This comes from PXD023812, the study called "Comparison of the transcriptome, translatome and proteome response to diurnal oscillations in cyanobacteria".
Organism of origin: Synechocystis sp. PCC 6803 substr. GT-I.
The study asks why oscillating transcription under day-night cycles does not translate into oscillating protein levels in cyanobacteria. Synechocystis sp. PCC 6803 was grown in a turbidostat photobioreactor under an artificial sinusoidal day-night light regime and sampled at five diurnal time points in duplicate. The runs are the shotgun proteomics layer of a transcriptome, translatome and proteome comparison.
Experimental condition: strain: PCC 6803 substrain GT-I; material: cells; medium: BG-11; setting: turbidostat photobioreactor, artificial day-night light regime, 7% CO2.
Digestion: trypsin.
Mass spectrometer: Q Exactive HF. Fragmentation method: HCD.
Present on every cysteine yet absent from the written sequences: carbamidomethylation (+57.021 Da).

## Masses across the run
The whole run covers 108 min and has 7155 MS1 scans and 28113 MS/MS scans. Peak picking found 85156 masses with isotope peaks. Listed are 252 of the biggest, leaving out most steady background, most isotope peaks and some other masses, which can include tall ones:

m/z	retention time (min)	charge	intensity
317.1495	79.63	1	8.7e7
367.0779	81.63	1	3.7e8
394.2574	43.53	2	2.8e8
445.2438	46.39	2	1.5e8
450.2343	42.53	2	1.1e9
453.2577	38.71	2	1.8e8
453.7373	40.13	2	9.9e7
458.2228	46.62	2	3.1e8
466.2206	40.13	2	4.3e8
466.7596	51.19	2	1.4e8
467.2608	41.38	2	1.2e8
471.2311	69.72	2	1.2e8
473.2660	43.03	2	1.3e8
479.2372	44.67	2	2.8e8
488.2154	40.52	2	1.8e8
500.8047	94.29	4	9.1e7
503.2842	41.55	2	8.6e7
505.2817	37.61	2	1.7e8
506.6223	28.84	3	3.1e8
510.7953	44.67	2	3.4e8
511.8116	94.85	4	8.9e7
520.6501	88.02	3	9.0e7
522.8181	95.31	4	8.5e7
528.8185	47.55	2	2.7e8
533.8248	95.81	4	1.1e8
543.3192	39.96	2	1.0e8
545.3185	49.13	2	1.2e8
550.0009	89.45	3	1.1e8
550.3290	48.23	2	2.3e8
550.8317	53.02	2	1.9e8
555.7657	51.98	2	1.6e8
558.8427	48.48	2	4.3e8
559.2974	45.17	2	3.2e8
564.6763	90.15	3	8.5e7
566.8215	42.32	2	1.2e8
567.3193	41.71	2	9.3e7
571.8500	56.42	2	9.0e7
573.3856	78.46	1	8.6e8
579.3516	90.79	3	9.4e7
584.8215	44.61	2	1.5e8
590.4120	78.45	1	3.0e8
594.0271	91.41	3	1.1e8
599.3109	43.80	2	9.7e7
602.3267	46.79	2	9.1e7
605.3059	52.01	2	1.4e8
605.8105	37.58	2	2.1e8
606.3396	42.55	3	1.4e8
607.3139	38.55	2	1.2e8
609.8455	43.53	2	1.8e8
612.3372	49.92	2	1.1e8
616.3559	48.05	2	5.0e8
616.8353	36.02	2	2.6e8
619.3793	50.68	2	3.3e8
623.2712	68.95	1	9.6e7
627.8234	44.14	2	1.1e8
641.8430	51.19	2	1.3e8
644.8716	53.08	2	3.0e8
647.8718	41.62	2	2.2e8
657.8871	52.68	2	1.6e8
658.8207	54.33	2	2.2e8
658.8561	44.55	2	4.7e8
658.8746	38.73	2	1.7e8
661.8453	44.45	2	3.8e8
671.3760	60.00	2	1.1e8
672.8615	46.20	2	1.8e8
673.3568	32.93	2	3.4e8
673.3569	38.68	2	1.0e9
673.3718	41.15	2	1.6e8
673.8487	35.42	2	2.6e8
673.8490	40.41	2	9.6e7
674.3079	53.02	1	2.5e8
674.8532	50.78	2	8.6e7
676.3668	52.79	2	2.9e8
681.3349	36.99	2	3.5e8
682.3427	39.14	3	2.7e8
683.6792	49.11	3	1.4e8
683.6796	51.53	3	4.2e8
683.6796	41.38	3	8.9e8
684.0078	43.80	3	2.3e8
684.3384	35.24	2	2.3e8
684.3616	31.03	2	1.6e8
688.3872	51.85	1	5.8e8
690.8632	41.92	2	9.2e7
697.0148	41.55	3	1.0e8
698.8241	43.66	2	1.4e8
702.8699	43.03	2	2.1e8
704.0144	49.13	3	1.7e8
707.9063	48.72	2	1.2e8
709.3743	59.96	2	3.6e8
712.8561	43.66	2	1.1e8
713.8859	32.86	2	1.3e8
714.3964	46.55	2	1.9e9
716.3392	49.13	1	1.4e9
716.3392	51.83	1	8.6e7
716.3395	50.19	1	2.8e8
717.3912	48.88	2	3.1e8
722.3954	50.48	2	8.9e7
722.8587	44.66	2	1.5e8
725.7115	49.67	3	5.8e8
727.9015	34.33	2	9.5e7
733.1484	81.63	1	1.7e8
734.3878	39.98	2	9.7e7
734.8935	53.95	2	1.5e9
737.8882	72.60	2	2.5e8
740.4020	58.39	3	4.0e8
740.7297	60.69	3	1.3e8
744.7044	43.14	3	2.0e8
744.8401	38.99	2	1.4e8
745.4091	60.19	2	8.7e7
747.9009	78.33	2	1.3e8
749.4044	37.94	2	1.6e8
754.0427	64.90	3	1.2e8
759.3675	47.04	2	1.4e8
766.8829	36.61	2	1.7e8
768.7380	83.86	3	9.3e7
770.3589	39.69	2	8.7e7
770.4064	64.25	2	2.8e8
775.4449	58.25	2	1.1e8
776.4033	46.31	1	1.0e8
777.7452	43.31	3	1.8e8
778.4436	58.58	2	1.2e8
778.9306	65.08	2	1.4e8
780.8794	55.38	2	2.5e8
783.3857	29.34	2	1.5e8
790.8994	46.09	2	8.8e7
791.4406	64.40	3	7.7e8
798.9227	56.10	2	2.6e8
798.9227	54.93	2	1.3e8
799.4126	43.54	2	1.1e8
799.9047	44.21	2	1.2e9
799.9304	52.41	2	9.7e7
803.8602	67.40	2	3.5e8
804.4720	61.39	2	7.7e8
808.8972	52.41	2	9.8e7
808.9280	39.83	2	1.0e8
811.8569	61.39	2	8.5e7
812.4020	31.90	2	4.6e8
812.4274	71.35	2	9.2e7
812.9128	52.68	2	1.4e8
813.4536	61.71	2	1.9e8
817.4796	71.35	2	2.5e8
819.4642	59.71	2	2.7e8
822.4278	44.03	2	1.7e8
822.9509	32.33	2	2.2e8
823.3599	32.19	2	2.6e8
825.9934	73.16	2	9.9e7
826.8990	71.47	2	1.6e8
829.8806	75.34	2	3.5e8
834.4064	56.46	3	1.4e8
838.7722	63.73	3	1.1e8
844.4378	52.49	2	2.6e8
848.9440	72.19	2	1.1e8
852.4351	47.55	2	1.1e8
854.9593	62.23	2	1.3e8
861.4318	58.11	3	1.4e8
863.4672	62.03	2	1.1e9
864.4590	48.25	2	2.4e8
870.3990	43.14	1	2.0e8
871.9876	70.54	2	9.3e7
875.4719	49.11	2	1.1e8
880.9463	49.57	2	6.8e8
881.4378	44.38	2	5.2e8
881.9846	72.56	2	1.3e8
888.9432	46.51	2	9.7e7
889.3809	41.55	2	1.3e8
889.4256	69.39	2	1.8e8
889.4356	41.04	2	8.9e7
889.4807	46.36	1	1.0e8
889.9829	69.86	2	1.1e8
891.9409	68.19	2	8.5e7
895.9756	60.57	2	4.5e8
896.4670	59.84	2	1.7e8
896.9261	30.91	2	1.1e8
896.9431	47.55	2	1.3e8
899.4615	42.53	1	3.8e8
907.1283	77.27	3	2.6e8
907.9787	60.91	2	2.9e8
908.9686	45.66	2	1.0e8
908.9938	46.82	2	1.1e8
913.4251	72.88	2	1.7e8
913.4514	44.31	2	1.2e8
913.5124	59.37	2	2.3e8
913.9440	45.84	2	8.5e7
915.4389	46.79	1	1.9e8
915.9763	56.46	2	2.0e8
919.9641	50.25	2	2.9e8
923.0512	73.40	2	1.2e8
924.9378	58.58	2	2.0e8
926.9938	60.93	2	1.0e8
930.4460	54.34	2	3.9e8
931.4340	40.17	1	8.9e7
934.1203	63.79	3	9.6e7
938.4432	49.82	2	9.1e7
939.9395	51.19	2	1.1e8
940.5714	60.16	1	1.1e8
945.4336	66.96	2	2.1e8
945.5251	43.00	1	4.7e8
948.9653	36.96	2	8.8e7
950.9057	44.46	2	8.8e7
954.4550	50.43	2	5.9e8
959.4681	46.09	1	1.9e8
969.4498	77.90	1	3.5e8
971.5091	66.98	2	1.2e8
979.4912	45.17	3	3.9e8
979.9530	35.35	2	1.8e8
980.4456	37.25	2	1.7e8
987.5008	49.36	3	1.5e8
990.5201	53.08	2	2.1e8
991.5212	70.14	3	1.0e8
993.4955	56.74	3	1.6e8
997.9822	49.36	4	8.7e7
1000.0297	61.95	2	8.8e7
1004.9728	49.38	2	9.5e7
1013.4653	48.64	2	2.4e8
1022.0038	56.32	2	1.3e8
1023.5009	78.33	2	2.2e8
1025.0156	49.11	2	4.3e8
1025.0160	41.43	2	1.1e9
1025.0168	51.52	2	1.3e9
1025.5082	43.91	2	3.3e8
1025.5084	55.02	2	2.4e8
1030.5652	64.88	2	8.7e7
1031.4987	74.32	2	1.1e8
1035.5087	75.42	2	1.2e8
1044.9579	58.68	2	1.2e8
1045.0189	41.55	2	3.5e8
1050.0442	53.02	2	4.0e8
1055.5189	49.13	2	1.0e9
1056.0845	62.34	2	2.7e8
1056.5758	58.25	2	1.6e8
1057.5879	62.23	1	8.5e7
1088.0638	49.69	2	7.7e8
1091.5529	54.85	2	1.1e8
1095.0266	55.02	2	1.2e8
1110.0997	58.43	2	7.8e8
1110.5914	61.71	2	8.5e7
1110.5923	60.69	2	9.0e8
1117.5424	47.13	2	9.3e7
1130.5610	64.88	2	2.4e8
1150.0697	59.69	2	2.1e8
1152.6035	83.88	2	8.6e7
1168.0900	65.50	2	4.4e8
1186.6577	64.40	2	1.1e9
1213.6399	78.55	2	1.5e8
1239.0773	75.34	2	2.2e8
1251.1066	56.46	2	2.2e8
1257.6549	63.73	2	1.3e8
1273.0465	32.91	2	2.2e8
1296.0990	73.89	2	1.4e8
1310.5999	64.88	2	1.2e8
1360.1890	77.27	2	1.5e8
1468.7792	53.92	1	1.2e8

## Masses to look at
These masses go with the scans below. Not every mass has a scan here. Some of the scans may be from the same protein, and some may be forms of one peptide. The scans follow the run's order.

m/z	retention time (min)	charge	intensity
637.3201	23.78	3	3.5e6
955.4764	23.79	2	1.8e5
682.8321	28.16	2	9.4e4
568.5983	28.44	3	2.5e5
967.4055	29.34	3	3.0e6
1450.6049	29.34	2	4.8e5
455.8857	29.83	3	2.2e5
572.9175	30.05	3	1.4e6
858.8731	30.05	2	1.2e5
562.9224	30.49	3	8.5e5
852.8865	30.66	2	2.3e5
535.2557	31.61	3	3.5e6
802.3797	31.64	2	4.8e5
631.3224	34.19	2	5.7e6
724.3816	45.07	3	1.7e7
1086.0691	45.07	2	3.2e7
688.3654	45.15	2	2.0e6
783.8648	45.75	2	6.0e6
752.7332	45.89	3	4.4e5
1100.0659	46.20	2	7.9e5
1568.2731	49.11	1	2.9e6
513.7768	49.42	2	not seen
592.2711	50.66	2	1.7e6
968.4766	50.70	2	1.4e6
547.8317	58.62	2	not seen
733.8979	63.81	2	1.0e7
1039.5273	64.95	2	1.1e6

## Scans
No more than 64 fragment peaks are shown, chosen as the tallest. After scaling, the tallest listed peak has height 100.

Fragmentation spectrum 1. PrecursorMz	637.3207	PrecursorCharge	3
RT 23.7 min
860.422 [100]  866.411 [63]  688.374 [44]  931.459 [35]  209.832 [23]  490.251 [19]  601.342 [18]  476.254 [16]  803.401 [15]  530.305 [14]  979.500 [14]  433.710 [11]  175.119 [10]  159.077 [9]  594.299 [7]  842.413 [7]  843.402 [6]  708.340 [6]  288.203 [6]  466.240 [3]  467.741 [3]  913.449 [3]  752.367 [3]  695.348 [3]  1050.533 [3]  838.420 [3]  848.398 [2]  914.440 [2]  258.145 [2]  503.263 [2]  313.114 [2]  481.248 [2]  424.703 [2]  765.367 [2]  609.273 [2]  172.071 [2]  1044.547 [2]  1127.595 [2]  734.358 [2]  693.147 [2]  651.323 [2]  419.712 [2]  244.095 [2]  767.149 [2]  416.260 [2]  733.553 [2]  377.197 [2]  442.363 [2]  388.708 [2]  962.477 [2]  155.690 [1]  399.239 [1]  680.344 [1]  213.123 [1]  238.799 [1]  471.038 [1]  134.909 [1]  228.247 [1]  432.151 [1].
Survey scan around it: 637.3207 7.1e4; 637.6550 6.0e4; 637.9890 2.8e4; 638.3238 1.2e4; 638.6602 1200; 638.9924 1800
Interpretation: SAVAHQTGNLAGDSANQLR (confidence 99%)
Fragment matches: 159.08 -> b2, 172.07 -> int. GN, 175.12 -> y1, 244.10 -> int. AGD, 258.15 -> b3, 288.20 -> y2, 399.24 -> y3-NH3, 416.26 -> y3, 424.70 -> b9-H2O++, 433.71 -> b9++, 466.24 -> b5, 481.25 -> b10-H2O++, 490.25 -> b10++, 530.31 -> y4, 594.30 -> b6, 601.34 -> y5, 688.37 -> y6, 695.35 -> b7, 734.36 -> b8-H2O, 752.37 -> b8, 803.40 -> y7, 838.42 -> a9, 842.41 -> y8-H2O, 843.40 -> y8-NH3, 848.40 -> b9-H2O, 860.42 -> y8, 866.41 -> b9, 913.45 -> y9-H2O, 914.44 -> y9-NH3, 931.46 -> y9, 962.48 -> b10-NH3, 979.50 -> b10, 1044.55 -> y10, 1050.53 -> b11

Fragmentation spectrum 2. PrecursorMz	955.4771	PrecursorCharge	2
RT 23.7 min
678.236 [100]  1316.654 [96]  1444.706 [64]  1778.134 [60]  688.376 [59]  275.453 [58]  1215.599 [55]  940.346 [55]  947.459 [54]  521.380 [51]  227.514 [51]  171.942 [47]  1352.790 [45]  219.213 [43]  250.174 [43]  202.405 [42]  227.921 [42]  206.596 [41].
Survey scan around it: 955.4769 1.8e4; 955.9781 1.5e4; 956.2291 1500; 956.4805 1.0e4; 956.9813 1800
Interpretation: SAVAHQTGNLAGDSANQLR (confidence 60%)
Fragment matches: 688.38 -> y6, 1215.60 -> y12, 1316.65 -> y13, 1444.71 -> y14

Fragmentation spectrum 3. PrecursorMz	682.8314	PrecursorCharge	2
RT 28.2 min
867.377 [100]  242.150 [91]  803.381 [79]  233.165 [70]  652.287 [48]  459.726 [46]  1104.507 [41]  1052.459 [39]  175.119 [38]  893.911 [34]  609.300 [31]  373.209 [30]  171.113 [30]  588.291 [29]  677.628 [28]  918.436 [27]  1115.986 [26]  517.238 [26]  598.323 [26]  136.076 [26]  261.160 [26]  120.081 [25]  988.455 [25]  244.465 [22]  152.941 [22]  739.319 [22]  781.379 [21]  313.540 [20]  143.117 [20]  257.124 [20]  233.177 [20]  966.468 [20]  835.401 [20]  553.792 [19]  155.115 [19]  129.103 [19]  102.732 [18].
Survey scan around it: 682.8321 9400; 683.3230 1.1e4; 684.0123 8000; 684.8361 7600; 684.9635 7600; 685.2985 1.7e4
Interpretation: FLADHTNEYVR (confidence 99%)
Fragment matches: 120.08 -> immonium F, 136.08 -> immonium Y, 175.12 -> y1, 233.17 -> a2, 261.16 -> b2, 459.73 -> y7++, 517.24 -> y8++, 609.30 -> y10++, 781.38 -> y6, 918.44 -> y7, 1104.51 -> y9

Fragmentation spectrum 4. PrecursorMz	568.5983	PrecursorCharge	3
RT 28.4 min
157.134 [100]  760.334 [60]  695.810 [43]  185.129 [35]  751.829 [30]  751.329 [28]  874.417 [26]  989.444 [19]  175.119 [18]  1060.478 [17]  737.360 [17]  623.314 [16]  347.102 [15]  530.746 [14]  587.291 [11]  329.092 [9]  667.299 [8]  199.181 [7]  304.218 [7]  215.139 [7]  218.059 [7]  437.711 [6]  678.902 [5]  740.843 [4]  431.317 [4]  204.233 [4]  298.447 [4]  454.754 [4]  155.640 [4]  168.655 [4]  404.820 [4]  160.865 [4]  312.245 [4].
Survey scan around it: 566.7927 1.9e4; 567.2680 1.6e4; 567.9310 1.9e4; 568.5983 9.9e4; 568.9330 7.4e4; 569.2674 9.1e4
Interpretation: ALEGCLADHNGEYVR (confidence 99%)
Fragment matches: 157.13 -> a2, 175.12 -> y1, 185.13 -> b2, 218.06 -> int. GC, 329.09 -> int. EGC-H2O, 347.10 -> int. EGC, 437.71 -> y7++, 530.75 -> y9++, 587.29 -> y10++, 623.31 -> y5, 667.30 -> y11++, 695.81 -> y12++, 737.36 -> y6, 751.33 -> y13-H2O++, 751.83 -> y13-NH3++, 760.33 -> y13++, 874.42 -> y7, 989.44 -> y8, 1060.48 -> y9

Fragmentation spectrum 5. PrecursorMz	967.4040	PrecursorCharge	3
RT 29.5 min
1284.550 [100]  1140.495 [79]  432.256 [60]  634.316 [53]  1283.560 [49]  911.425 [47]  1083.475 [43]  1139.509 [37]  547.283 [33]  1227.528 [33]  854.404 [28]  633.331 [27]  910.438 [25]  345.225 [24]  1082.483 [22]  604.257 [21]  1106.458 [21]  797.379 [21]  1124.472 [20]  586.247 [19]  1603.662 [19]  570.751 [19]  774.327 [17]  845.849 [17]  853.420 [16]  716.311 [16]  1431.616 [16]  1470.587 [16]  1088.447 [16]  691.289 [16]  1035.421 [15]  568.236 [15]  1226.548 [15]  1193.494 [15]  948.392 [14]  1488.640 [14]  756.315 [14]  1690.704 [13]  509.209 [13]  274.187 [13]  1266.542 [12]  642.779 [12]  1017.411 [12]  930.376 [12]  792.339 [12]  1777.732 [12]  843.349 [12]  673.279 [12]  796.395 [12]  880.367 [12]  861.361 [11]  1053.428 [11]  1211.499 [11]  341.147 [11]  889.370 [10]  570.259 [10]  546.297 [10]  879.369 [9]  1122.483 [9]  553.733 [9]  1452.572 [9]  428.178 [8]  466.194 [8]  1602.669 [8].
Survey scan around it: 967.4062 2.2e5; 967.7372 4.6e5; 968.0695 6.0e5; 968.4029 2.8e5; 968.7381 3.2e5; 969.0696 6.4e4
Interpretation: SPSSSSASTSSSASSNGFGSGN[Deamidated]GGGYSN[Deamidated]SAVR (confidence 85%)
Fragment matches: 274.19 -> y2, 341.15 -> b4-H2O, 345.23 -> y3, 428.18 -> b5-H2O, 432.26 -> y4, 547.28 -> y5, 570.75 -> y12++, 586.25 -> b7-H2O, 604.26 -> b7, 634.32 -> y6, 642.78 -> y14++, 673.28 -> b8-H2O, 691.29 -> b8, 716.31 -> y15++, 774.33 -> b9-H2O, 792.34 -> b9, 797.38 -> y7, 854.40 -> y8, 861.36 -> b10-H2O, 879.37 -> b10, 880.37 -> y19-NH3++, 911.43 -> y9, 948.39 -> b11-H2O, 1035.42 -> b12-H2O, 1053.43 -> b12, 1083.48 -> y11, 1106.46 -> b13-H2O, 1122.48 -> y12-H2O, 1124.47 -> b13, 1140.50 -> y12, 1193.49 -> b14-H2O, 1211.50 -> b14, 1227.53 -> y13, 1266.54 -> y14-H2O, 1284.55 -> y14, 1431.62 -> y15, 1452.57 -> b17-NH3, 1488.64 -> y16, 1602.67 -> y17

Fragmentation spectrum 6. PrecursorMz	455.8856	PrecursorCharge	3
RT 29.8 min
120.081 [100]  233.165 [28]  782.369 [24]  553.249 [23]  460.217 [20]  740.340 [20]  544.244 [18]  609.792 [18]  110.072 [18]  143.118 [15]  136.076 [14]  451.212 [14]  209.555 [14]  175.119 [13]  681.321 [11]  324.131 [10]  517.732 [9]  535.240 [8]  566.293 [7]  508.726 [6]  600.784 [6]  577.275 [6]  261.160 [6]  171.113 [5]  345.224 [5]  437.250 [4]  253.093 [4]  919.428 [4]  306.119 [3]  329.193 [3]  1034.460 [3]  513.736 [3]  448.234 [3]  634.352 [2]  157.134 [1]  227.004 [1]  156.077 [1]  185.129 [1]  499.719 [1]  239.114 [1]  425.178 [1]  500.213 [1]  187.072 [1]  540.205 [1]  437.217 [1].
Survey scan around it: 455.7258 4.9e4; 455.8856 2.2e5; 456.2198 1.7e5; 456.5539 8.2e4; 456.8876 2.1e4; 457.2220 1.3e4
Against scan 3, this peptide measures about 0.99 Da heavier. The peaks in common include that scan's b2 and y1. Shifted by that mass, divided by the ion's charge: scan 3's y6 to 782.37, y7 to 919.43, y7++ to 460.22, y8++ to 517.73, y10++ to 609.79.
Interpretation: FLADHTN[Deamidated]EYVR (confidence 99%)
Fragment matches: 110.07 -> immonium H, 120.08 -> immonium F, 136.08 -> immonium Y, 157.13 -> int. LA-CO, 175.12 -> y1, 185.13 -> int. LA, 187.07 -> int. AD, 233.17 -> a2, 239.11 -> int. HT, 253.09 -> int. DH, 261.16 -> b2, 324.13 -> int. ADH, 425.18 -> int. ADHT, 437.22 -> int. LADH, 437.25 -> y3, 451.21 -> y7-H2O++, 460.22 -> y7++, 508.73 -> y8-H2O++, 517.73 -> y8++, 544.24 -> y9-H2O++, 553.25 -> y9++, 566.29 -> y4, 600.78 -> y10-H2O++, 609.79 -> y10++, 681.32 -> y5, 782.37 -> y6, 919.43 -> y7, 1034.46 -> y8

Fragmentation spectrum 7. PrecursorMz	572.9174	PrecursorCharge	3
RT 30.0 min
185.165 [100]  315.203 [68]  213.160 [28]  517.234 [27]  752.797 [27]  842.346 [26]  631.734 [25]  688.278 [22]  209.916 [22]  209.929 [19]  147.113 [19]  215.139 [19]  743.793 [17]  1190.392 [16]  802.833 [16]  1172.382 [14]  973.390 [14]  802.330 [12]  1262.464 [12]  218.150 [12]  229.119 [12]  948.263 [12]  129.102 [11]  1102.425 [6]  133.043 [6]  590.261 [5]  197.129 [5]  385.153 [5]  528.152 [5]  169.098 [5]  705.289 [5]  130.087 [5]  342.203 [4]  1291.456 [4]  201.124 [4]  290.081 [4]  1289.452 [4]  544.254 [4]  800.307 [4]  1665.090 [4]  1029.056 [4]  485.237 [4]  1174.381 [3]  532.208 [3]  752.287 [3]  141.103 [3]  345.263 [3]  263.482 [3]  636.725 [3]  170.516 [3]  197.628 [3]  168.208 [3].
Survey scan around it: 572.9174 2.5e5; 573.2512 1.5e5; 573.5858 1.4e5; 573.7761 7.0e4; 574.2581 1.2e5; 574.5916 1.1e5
Interpretation: IVEICEMHDCDPAK (confidence 99%)
Fragment matches: 129.10 -> y1-H2O, 130.09 -> y1-NH3, 133.04 -> immonium C(cam), 141.10 -> int. PA-CO, 147.11 -> y1, 169.10 -> int. PA, 185.17 -> a2, 201.12 -> y2-NH3, 213.16 -> b2, 218.15 -> y2, 229.12 -> int. VE, 290.08 -> int. CE, 315.20 -> y3, 342.20 -> b3, 528.15 -> int. HDCD, 532.21 -> int. EICE, 590.26 -> y5, 631.73 -> y10++, 688.28 -> y11++, 705.29 -> y6, 743.79 -> y12-H2O++, 752.80 -> y12++, 802.33 -> y13++, 802.83 -> y13++ isotope, 842.35 -> y7, 973.39 -> y8, 1102.43 -> y9, 1262.46 -> y10

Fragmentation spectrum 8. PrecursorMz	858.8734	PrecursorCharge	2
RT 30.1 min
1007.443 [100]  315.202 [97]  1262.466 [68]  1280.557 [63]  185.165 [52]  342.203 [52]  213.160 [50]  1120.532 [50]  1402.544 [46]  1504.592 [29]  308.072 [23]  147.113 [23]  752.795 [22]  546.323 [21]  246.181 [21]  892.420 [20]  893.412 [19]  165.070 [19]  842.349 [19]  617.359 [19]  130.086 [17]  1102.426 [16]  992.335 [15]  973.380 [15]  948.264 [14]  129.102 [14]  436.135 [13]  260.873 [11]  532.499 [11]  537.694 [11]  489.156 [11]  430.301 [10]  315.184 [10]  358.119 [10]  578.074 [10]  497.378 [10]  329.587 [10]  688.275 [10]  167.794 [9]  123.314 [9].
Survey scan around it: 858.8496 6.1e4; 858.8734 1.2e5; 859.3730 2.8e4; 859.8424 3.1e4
Same neutral mass as scan 7, in a different charge state and at about the same time. Recurring here: that scan's y1, y3, y7, y8, y9, y10, y11++ and y12++.
Interpretation: IVEICEMHDCDPAK (confidence 99%)
Fragment matches: 129.10 -> y1-H2O, 130.09 -> y1-NH3, 147.11 -> y1, 185.17 -> a2, 213.16 -> b2, 315.20 -> y3, 342.20 -> b3, 688.28 -> y11++, 752.80 -> y12++, 842.35 -> y7, 973.38 -> y8, 1102.43 -> y9, 1262.47 -> y10, 1402.54 -> b11, 1504.59 -> y12
Probable co-eluting peptide: M[Oxidation]CQCLDCDASNVVK (2+, m/z 858.35): 246.18 -> y2, 308.07 -> b2, 436.14 -> b3, 546.32 -> y5, 617.36 -> y6, 892.42 -> y8, 1007.44 -> y9, 1120.53 -> y10, 1280.56 -> y11

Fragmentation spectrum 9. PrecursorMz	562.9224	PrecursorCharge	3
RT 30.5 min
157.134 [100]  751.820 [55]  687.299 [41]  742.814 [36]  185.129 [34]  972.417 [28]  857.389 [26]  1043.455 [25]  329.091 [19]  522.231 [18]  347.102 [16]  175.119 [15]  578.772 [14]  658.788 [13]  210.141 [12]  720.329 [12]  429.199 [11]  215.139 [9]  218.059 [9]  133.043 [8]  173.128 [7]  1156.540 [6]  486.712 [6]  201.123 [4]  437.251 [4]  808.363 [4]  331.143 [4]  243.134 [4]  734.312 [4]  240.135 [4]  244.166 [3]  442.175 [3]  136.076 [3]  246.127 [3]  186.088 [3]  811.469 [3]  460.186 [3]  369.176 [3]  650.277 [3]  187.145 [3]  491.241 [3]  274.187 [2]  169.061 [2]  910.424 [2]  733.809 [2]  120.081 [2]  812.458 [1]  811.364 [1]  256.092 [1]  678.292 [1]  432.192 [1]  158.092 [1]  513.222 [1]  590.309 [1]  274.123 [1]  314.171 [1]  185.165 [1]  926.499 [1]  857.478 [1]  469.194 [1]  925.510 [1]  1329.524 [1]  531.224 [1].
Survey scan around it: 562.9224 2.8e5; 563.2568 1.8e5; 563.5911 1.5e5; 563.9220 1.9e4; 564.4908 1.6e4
Relative to scan 4, this peptide measures about 17.03 Da lighter. Recurring here: scan 4's b2 and y1. Shifted by that mass, divided by the ion's charge: scan 4's y6 to 720.33, y7 to 857.39, y7++ to 429.20, y8 to 972.42, y9 to 1043.46.
Interpretation: ALEGCLADHN[Ammonia-loss]GEYVR (confidence 70%)
Fragment matches: 133.04 -> immonium C(cam), 136.08 -> immonium Y, 157.13 -> a2, 158.09 -> y1-NH3, 175.12 -> y1, 185.13 -> b2, 215.14 -> int. LE-CO, 218.06 -> int. GC, 243.13 -> int. LE, 246.13 -> int. CL-CO, 274.12 -> int. CL, 274.19 -> y2, 314.17 -> b3, 329.09 -> int. EGC-H2O, 331.14 -> int. GCL, 347.10 -> int. EGC, 429.20 -> y7++, 437.25 -> y3, 460.19 -> int. LEGC, 486.71 -> y8++, 522.23 -> y9++, 531.22 -> b5, 578.77 -> y10++, 650.28 -> y11-NH3++, 658.79 -> y11++, 678.29 -> y12-H2O++, 687.30 -> y12++, 720.33 -> y6, 742.81 -> y13-H2O++, 751.82 -> y13++, 808.36 -> y14++, 857.39 -> y7, 972.42 -> y8, 1043.46 -> y9, 1156.54 -> y10

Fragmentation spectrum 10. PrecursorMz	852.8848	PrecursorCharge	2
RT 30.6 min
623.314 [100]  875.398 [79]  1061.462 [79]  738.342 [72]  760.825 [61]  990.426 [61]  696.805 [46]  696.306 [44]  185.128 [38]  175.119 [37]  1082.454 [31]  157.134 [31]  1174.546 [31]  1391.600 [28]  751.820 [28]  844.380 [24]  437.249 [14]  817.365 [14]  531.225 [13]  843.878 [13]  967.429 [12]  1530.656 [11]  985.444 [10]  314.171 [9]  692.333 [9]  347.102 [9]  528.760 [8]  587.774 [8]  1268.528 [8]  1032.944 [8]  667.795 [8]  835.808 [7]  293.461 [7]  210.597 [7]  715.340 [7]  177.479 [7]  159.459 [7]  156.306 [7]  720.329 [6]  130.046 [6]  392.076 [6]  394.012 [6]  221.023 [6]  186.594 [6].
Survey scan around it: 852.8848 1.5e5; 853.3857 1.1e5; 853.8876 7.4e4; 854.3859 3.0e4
Relative to scan 4, this peptide measures about 0.98 Da heavier. The peaks in common include that scan's b2, y1 and y5. Moved by the same mass, divided by the ion's charge: that scan's y6 to 738.34, y7 to 875.40, y8 to 990.43, y9 to 1061.46, y10++ to 587.77.
Interpretation: ALEGCLADHN[Deamidated]GEYVR (confidence 99%)
Fragment matches: 157.13 -> a2, 175.12 -> y1, 185.13 -> b2, 314.17 -> b3, 347.10 -> int. EGC, 437.25 -> y3, 531.23 -> b5, 587.77 -> y10++, 623.31 -> y5, 667.80 -> y11++, 696.31 -> y12++, 696.81 -> y12++ isotope, 715.34 -> b7, 720.33 -> y6-H2O, 738.34 -> y6, 751.82 -> y13-H2O++, 760.83 -> y13++, 817.37 -> y14++, 843.88 -> prec-H2O++, 844.38 -> prec-NH3++, 875.40 -> y7, 967.43 -> b9, 990.43 -> y8, 1061.46 -> y9, 1082.45 -> b10, 1174.55 -> y10, 1268.53 -> b12, 1391.60 -> y12, 1530.66 -> b14

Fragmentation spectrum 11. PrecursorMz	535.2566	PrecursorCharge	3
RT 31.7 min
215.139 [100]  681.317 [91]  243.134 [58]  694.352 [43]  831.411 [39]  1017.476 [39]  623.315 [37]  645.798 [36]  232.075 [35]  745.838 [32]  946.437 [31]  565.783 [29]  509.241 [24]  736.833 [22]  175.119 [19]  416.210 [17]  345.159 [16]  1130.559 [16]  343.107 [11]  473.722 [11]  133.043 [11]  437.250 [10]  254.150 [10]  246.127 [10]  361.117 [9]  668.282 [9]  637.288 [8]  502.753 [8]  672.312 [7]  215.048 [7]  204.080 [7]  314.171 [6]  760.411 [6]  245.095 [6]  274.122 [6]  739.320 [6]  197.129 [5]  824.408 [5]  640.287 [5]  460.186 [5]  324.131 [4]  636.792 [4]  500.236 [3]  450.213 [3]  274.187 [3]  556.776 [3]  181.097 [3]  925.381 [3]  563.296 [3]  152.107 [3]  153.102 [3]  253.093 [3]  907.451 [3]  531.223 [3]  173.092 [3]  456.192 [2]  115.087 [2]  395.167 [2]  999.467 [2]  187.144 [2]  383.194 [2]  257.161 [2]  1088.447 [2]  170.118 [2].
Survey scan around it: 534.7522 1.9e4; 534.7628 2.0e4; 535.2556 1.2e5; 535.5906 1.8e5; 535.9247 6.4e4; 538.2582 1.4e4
Interpretation: LEACLADHAGEYVR (confidence 99%)
Fragment matches: 133.04 -> immonium C(cam), 175.12 -> y1, 204.08 -> int. AC-CO, 215.14 -> a2, 232.08 -> int. AC, 243.13 -> b2, 246.13 -> int. CL-CO, 253.09 -> int. DH, 257.16 -> y2-NH3, 274.12 -> int. CL, 274.19 -> y2, 314.17 -> b3, 324.13 -> int. ADH, 343.11 -> int. EAC-H2O, 345.16 -> int. ACL, 361.12 -> int. EAC, 395.17 -> int. ADHA, 416.21 -> y7++, 437.25 -> y3, 456.19 -> b4-H2O, 460.19 -> int. CLAD, 473.72 -> y8++, 500.24 -> y9-H2O++, 509.24 -> y9++, 556.78 -> y10-H2O++, 565.78 -> y10++, 623.32 -> y5, 636.79 -> y11-H2O++, 637.29 -> y11-NH3++, 645.80 -> y11++, 672.31 -> y12-H2O++, 681.32 -> y12++, 694.35 -> y6, 736.83 -> y13-H2O++, 745.84 -> y13++, 831.41 -> y7, 946.44 -> y8, 999.47 -> y9-H2O, 1017.48 -> y9, 1130.56 -> y10

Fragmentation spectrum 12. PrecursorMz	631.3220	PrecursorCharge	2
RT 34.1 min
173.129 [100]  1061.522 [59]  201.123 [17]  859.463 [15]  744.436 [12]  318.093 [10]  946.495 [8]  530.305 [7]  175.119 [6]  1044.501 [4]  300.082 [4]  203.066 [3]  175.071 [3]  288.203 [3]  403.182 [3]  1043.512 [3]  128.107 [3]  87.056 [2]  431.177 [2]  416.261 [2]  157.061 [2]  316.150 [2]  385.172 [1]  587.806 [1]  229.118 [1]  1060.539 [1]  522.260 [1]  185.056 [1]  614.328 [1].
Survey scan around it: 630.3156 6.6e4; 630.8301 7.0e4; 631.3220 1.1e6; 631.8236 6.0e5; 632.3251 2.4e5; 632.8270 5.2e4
Interpretation: SIN[Deamidated]SDITNQIR (confidence 99%)
Fragment matches: 87.06 -> immonium N, 173.13 -> a2, 175.07 -> int. N[Deamidated]S-CO, 175.12 -> y1, 185.06 -> int. N[Deamidated]S-H2O, 201.12 -> b2, 203.07 -> int. N[Deamidated]S, 229.12 -> int. IN[Deamidated], 288.20 -> y2, 300.08 -> int. N[Deamidated]SD-H2O, 316.15 -> b3, 318.09 -> int. N[Deamidated]SD, 385.17 -> b4-H2O, 403.18 -> b4, 416.26 -> y3, 431.18 -> int. IN[Deamidated]SD, 522.26 -> y9-H2O++, 530.31 -> y4, 587.81 -> y10++, 614.33 -> y5-NH3, 744.44 -> y6, 859.46 -> y7, 946.50 -> y8, 1043.51 -> y9-H2O, 1044.50 -> y9-NH3, 1061.52 -> y9

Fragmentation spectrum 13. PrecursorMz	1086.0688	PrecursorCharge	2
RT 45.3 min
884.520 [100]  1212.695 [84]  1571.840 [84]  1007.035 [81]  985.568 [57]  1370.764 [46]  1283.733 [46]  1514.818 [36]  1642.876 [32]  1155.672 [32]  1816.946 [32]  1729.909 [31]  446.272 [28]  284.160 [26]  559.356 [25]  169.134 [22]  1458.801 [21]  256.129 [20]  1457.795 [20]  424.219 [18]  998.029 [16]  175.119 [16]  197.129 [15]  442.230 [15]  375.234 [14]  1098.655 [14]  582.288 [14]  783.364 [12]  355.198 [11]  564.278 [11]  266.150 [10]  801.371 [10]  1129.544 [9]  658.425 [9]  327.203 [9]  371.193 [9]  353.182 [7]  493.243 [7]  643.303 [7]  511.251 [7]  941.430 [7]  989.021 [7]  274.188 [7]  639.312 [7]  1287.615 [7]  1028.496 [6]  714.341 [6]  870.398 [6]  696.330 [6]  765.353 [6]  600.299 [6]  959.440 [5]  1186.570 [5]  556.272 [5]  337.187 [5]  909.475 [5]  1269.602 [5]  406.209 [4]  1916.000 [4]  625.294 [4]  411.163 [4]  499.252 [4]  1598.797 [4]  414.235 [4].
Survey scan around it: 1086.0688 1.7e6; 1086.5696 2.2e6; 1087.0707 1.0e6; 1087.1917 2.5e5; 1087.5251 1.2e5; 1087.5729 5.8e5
Interpretation: SAPVSSAGGSSAGGLTPEVIATVR (confidence 99%)
Fragment matches: 169.13 -> int. PV-CO, 175.12 -> y1, 197.13 -> int. PV, 256.13 -> b3, 266.15 -> int. PVS-H2O, 274.19 -> y2, 284.16 -> int. PVS, 327.20 -> a4, 337.19 -> b4-H2O, 355.20 -> b4, 371.19 -> int. PVSS, 375.23 -> y3, 414.24 -> a5, 424.22 -> b5-H2O, 442.23 -> b5, 446.27 -> y4, 499.25 -> int. PVSSAG, 511.25 -> b6-H2O, 559.36 -> y5, 582.29 -> b7-H2O, 600.30 -> b7, 639.31 -> b8-H2O, 658.43 -> y6, 696.33 -> b9-H2O, 714.34 -> b9, 783.36 -> b10-H2O, 801.37 -> b10, 870.40 -> b11-H2O, 884.52 -> y8, 941.43 -> b12-H2O, 959.44 -> b12, 985.57 -> y9, 998.03 -> y22-H2O++, 1007.04 -> y22++, 1098.66 -> y10, 1155.67 -> y11, 1186.57 -> b15, 1212.70 -> y12, 1269.60 -> b16-H2O, 1283.73 -> y13, 1287.62 -> b16, 1370.76 -> y14, 1457.80 -> y15, 1458.80 -> y15 isotope, 1514.82 -> y16, 1571.84 -> y17, 1642.88 -> y18, 1729.91 -> y19, 1816.95 -> y20, 1916.00 -> y21

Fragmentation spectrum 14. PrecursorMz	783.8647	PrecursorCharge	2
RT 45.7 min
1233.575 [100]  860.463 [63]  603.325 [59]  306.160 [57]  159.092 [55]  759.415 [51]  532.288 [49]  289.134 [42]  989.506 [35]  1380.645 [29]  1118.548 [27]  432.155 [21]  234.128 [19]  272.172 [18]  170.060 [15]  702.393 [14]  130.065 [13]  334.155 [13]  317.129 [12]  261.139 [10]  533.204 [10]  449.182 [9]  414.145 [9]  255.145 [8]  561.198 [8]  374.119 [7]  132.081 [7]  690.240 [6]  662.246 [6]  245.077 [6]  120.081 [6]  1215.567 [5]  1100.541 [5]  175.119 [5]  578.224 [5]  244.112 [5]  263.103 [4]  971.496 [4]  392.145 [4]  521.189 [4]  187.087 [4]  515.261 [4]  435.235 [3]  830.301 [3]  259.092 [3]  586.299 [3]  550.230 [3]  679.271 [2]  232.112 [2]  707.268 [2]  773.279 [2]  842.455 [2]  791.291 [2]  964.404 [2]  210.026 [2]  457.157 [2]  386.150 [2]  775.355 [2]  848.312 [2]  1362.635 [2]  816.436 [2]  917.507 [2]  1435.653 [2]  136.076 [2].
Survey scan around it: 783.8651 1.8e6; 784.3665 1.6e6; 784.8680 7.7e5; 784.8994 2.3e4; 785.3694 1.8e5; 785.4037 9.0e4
Interpretation: WFDEETGVAPYPR (confidence 99%)
Fragment matches: 120.08 -> immonium F, 136.08 -> immonium Y, 159.09 -> immonium W, 175.12 -> y1, 245.08 -> int. DE, 255.15 -> y2-NH3, 259.09 -> int. EE, 263.10 -> int. FD, 272.17 -> y2, 306.16 -> a2, 334.16 -> b2, 374.12 -> int. DEE, 392.15 -> int. FDE, 435.24 -> y3, 449.18 -> b3, 515.26 -> y4-NH3, 521.19 -> int. FDEE, 532.29 -> y4, 550.23 -> a4, 578.22 -> b4, 586.30 -> y5-NH3, 603.33 -> y5, 679.27 -> a5, 702.39 -> y6, 707.27 -> b5, 759.42 -> y7, 775.36 -> prec-NH3++, 842.46 -> y8-H2O, 860.46 -> y8, 964.40 -> b8, 971.50 -> y9-H2O, 989.51 -> y9, 1100.54 -> y10-H2O, 1118.55 -> y10, 1215.57 -> y11-H2O, 1233.58 -> y11, 1362.64 -> y12-H2O, 1380.65 -> y12

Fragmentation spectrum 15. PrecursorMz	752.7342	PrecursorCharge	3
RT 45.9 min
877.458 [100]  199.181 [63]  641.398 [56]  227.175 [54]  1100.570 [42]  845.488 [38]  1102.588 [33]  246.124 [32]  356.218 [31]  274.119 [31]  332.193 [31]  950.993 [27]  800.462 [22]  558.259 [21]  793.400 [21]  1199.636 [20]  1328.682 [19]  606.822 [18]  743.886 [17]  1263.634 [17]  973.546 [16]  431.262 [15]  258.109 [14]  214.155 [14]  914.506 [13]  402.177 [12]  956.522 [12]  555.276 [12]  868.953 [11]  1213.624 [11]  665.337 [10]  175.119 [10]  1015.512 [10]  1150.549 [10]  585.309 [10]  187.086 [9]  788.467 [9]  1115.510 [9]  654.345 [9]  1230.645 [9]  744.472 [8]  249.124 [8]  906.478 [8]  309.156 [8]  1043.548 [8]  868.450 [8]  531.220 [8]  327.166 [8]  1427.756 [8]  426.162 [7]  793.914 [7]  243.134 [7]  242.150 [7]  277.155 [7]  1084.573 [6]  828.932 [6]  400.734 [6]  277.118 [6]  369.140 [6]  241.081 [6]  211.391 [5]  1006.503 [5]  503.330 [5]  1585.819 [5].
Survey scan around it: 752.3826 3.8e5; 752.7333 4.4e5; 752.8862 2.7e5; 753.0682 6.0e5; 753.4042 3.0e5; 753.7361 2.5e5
Interpretation: LLEFPAGTVEVGENPAETVKR (confidence 99%)
Fragment matches: 175.12 -> y1, 199.18 -> a2, 227.18 -> b2, 243.13 -> int. LE, 249.12 -> int. EF-CO, 277.12 -> int. EF, 327.17 -> int. PAGT, 356.22 -> b3, 400.73 -> y7++, 503.33 -> y4, 555.28 -> int. PAGTVE, 800.46 -> y7, 828.93 -> y16++, 868.45 -> y17-H2O++, 868.95 -> y17-H2O++ isotope, 877.46 -> y17++, 914.51 -> y8, 950.99 -> y18++, 1006.50 -> y19-H2O++, 1015.51 -> y19++, 1043.55 -> y9, 1100.57 -> y10, 1199.64 -> y11, 1328.68 -> y12, 1427.76 -> y13, 1585.82 -> y15

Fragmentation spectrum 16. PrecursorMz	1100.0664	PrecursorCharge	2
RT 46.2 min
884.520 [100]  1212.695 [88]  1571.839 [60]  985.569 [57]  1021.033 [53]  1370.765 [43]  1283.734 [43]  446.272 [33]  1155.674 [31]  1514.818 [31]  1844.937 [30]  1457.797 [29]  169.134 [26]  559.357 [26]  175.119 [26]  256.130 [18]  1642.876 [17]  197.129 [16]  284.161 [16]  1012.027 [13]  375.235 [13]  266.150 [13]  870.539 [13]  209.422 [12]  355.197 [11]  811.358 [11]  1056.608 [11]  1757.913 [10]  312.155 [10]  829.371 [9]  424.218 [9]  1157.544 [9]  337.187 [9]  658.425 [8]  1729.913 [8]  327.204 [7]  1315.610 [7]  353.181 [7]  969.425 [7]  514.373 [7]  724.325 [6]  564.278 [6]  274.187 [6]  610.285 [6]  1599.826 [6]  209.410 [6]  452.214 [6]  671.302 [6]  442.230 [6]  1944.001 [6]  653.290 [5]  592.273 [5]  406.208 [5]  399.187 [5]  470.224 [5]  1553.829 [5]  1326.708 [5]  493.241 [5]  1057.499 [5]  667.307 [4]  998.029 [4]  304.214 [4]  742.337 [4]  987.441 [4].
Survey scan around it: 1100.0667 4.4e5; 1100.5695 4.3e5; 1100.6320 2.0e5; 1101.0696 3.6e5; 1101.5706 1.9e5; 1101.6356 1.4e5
Against scan 13, the neutral mass is about 28.00 Da heavier. Shared peaks include scan 13's y12, y13, y14, y15, y16, y17, y18 and y19. Shifted by that mass: scan 13's b5 to 470.22, b9 to 742.34, b10 to 829.37, b12 to 987.44, b16 to 1315.61.
Interpretation: SAPVS[Formyl]SAGGSSAGGLTPEVIATVR (confidence 55%); alternatively SAPVSS[Formyl]AGGSSAGGLTPEVIATVR (confidence 35%)
Fragment matches for the leading candidate: 169.13 -> int. PV-CO, 175.12 -> y1, 197.13 -> int. PV, 256.13 -> b3, 274.19 -> y2, 312.16 -> int. PVS[Formyl], 327.20 -> a4, 337.19 -> b4-H2O, 355.20 -> b4, 375.24 -> y3, 399.19 -> int. PVS[Formyl]S, 442.23 -> a5, 446.27 -> y4, 452.21 -> b5-H2O, 470.22 -> b5, 559.36 -> y5, 610.29 -> b7-H2O, 658.43 -> y6, 667.31 -> b8-H2O, 724.33 -> b9-H2O, 742.34 -> b9, 811.36 -> b10-H2O, 829.37 -> b10, 884.52 -> y8, 969.43 -> b12-H2O, 985.57 -> y9, 987.44 -> b12, 1012.03 -> y22-H2O++, 1021.03 -> y22++, 1155.67 -> y11, 1212.70 -> y12, 1283.73 -> y13, 1315.61 -> b16, 1370.77 -> y14, 1457.80 -> y15, 1514.82 -> y16, 1553.83 -> y17-H2O, 1571.84 -> y17, 1642.88 -> y18, 1729.91 -> y19, 1844.94 -> y20, 1944.00 -> y21

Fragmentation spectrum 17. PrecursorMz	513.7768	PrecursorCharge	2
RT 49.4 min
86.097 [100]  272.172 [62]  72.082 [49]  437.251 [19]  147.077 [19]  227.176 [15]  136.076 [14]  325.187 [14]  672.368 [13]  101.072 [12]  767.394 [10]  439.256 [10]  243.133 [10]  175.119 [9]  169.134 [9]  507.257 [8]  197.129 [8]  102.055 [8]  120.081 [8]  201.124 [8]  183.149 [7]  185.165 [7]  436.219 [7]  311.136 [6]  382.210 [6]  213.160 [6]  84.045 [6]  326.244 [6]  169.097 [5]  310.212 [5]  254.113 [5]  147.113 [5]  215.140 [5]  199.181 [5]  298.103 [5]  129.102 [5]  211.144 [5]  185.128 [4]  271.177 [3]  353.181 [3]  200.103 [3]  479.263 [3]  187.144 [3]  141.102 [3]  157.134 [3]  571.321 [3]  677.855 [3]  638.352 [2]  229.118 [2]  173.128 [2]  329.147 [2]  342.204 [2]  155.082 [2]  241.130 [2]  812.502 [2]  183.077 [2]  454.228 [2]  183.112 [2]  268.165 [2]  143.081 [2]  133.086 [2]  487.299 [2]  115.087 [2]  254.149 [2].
Interpretation: EAQPVLEIAG (confidence 60%)
Fragment matches: 72.08 -> immonium V, 84.05 -> immonium E-H2O, 86.10 -> immonium L/I, 101.07 -> immonium Q, 102.06 -> a1, 147.08 -> y2, 183.08 -> b2-H2O, 310.21 -> int. PVL, 311.14 -> b3-H2O, 325.19 -> int. QPV, 329.15 -> b3, 342.20 -> int. VLE, 439.26 -> int. PVLE, 507.26 -> b5-H2O, 638.35 -> b6, 767.39 -> b7

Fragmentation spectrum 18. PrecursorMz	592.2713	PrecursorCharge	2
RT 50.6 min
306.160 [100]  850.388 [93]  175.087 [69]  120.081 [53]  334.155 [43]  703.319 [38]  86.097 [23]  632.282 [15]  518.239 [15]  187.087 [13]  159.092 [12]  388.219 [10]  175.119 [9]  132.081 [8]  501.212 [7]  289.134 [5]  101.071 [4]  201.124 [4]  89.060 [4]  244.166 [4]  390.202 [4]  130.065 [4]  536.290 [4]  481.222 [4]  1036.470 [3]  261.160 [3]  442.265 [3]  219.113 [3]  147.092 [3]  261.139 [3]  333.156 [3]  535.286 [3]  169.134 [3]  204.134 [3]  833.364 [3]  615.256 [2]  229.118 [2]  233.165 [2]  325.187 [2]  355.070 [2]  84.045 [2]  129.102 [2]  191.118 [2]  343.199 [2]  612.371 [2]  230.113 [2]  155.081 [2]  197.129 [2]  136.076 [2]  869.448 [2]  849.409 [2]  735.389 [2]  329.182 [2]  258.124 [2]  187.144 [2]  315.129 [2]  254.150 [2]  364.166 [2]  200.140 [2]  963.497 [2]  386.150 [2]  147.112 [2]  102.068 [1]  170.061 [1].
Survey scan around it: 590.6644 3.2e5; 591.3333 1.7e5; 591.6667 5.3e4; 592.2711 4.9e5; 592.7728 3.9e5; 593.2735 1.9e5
Interpretation: FWFANPDMR (confidence 99%)
Fragment matches: 120.08 -> immonium F, 159.09 -> immonium W, 175.12 -> y1, 191.12 -> int. FA-CO, 219.11 -> int. FA, 289.13 -> y2-NH3, 306.16 -> y2, 333.16 -> int. FAN, 334.16 -> b2, 481.22 -> b3, 501.21 -> y4-NH3, 518.24 -> y4, 615.26 -> y5-NH3, 632.28 -> y5, 703.32 -> y6, 833.36 -> y7-NH3, 850.39 -> y7, 1036.47 -> y8

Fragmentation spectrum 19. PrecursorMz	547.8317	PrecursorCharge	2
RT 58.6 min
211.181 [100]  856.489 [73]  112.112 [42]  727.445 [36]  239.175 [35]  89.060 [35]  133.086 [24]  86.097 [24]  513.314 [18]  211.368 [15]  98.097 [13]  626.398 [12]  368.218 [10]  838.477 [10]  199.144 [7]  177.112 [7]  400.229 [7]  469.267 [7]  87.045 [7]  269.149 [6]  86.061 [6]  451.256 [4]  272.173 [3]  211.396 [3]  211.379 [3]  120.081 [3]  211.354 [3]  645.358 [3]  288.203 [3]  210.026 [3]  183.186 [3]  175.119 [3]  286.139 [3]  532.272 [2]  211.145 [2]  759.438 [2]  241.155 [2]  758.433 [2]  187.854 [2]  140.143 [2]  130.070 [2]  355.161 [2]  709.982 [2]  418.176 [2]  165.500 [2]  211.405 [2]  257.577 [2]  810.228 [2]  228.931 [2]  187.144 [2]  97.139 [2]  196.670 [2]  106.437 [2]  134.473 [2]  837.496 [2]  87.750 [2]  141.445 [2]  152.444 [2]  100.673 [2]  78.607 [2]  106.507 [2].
Interpretation: [Delta:H(2)C(2)]-VLETIIQRP (confidence 85%)
Fragment matches: 86.10 -> immonium L/I, 98.10 -> a1, 211.18 -> a2, 239.18 -> b2, 272.17 -> y2, 368.22 -> b3, 400.23 -> y3, 451.26 -> b4-H2O, 469.27 -> b4, 513.31 -> y4, 626.40 -> y5, 727.45 -> y6, 838.48 -> y7-H2O, 856.49 -> y7

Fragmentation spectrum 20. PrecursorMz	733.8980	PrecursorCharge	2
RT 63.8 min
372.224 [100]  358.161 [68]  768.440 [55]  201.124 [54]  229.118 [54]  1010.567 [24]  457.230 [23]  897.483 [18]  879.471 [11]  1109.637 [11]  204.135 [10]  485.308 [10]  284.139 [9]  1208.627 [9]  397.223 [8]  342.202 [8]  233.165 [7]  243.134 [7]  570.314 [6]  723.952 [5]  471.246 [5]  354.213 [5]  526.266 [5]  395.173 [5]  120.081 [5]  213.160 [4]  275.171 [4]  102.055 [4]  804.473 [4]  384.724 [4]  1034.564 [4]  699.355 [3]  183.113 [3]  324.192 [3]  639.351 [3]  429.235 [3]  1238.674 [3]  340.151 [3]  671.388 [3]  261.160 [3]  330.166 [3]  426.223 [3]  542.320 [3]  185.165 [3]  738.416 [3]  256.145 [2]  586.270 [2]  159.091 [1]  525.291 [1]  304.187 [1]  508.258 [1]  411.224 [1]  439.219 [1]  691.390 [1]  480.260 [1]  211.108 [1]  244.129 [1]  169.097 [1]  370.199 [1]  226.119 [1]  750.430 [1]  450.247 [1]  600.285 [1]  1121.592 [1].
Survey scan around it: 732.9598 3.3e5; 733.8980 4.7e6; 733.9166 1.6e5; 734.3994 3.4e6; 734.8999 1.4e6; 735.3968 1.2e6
Interpretation: DLEVLEPWLPAGK (confidence 99%)
Fragment matches: 102.06 -> immonium E, 159.09 -> immonium W, 169.10 -> int. PA, 185.17 -> int. VL-CO, 201.12 -> a2, 204.14 -> y2, 211.11 -> b2-H2O, 213.16 -> int. VL, 226.12 -> int. PAG, 229.12 -> b2, 243.13 -> int. LE, 256.15 -> int. PW-CO, 275.17 -> y3, 284.14 -> int. PW, 324.19 -> int. LEV-H2O, 330.17 -> a3, 340.15 -> b3-H2O, 342.20 -> int. LEV, 354.21 -> y4-H2O, 358.16 -> b3, 372.22 -> y4, 384.72 -> y7++, 397.22 -> int. PWL, 429.24 -> a4, 439.22 -> b4-H2O, 457.23 -> b4, 471.25 -> int. EVLE, 485.31 -> y5, 526.27 -> int. LEPW, 542.32 -> a5, 570.31 -> b5, 671.39 -> y6, 699.36 -> b6, 768.44 -> y7, 879.47 -> y8-H2O, 897.48 -> y8, 1010.57 -> y9, 1109.64 -> y10, 1238.67 -> y11
Probable co-eluting peptide: FLSSTELQIAFGR (2+, m/z 734.89): 261.16 -> b2, 450.25 -> y4, 691.39 -> y6, 804.47 -> y7, 1034.56 -> y9, 1121.59 -> y10, 1208.63 -> y11

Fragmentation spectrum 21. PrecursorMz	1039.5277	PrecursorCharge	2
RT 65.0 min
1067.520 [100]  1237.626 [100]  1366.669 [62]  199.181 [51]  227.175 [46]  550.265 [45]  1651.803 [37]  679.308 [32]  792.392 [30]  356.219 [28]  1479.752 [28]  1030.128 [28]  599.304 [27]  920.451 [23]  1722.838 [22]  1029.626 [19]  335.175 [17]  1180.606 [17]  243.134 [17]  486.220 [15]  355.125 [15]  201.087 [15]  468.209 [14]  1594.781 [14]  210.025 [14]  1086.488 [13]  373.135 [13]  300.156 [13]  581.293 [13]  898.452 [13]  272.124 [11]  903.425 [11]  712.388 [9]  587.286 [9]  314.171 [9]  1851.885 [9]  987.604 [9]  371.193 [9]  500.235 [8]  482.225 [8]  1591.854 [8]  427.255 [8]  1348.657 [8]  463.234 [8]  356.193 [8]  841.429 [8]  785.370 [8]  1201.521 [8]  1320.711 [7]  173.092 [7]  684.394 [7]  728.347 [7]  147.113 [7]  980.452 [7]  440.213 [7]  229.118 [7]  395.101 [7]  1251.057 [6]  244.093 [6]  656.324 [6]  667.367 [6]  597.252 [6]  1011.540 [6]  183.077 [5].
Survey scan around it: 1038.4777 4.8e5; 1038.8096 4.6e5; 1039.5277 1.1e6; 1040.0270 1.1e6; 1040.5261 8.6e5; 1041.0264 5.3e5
Interpretation: LLEAGDLEGIFQLESQGMK (confidence 99%)
Fragment matches: 147.11 -> y1, 173.09 -> int. EA-CO, 183.08 -> int. EA-H2O, 199.18 -> a2, 201.09 -> int. EA, 227.18 -> b2, 229.12 -> int. DL, 243.13 -> int. LE, 244.09 -> int. AGD, 300.16 -> int. LEG, 314.17 -> int. LEA, 335.18 -> y3, 356.22 -> b3, 371.19 -> int. QLE, 373.14 -> int. EAGD, 427.26 -> b4, 463.23 -> y4, 550.27 -> y5, 581.29 -> b6-H2O, 599.30 -> b6, 679.31 -> y6, 684.39 -> a7, 712.39 -> b7, 792.39 -> y7, 841.43 -> b8, 898.45 -> b9, 903.43 -> y8-NH3, 920.45 -> y8, 1011.54 -> b10, 1067.52 -> y9, 1180.61 -> y10, 1237.63 -> y11, 1348.66 -> y12-H2O, 1366.67 -> y12, 1479.75 -> y13, 1594.78 -> y14, 1651.80 -> y15, 1722.84 -> y16, 1851.89 -> y17

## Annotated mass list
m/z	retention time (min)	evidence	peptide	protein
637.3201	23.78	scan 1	SAVAHQTGNLAGDSANQLR	ccmM
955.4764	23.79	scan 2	SAVAHQTGNLAGDSANQLR (uncertain)	ccmM, if the peptide is right
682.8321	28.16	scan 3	FLADHTNEYVR	ccmM
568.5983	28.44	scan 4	ALEGCLADHNGEYVR	ccmM
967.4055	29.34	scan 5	SPSSSSASTSSSASSNGFGSGN[Deamidated]GGGYSN[Deamidated]SAVR	ccmM
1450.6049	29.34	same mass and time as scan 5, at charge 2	SPSSSSASTSSSASSNGFGSGN[Deamidated]GGGYSN[Deamidated]SAVR	ccmM
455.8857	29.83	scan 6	FLADHTN[Deamidated]EYVR	ccmM
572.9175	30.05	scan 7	IVEICEMHDCDPAK	cpcS2
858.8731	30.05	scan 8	IVEICEMHDCDPAK	cpcS2
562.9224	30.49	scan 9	ALEGCLADHN[Ammonia-loss]GEYVR (uncertain)	ccmM, if the peptide is right
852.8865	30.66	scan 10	ALEGCLADHN[Deamidated]GEYVR	ccmM
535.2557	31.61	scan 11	LEACLADHAGEYVR	ccmM
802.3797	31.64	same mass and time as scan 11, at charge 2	LEACLADHAGEYVR	ccmM
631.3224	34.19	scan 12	SIN[Deamidated]SDITNQIR	ccmM
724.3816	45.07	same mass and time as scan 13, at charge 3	SAPVSSAGGSSAGGLTPEVIATVR	ccmM
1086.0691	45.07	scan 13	SAPVSSAGGSSAGGLTPEVIATVR	ccmM
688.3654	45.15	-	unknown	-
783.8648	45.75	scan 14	WFDEETGVAPYPR	Sll0224 protein (P72707)
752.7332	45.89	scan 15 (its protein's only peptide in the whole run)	LLEFPAGTVEVGENPAETVKR	Sll1054 protein (P72646) (rests on one peptide)
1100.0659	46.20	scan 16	SAPVS[Formyl]SAGGSSAGGLTPEVIATVR (site uncertain)	ccmM
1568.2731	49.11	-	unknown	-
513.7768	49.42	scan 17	EAQPVLEIAG (uncertain)	ispH, if the peptide is right
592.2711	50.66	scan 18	FWFANPDMR	cpcS2
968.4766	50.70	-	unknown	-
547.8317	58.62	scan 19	[Delta:H(2)C(2)]-VLETIIQRP	ccmM
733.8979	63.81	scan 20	DLEVLEPWLPAGK	ispH
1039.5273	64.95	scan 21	LLEAGDLEGIFQLESQGMK	dnaE-N

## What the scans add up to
- Scans 1, 3, 4, 5, 6, 10, 11, 12, 13, 16 and 19: 8 peptides of Carboxysome assembly protein CcmM (ccmM, P72758). These scans cover residues 242-252, 352-370, 415-425, 464-487, 529-542, 571-602, 653-667 and 679-687 of its 687 residues. Scans 2 and 9 may belong here too.
- Scans 7, 8 and 18: 2 peptides of Chromophore lyase CpcS/CpeS 2 (cpcS2, P73092). These scans cover residues 47-60 and 141-149 of its 192 residues.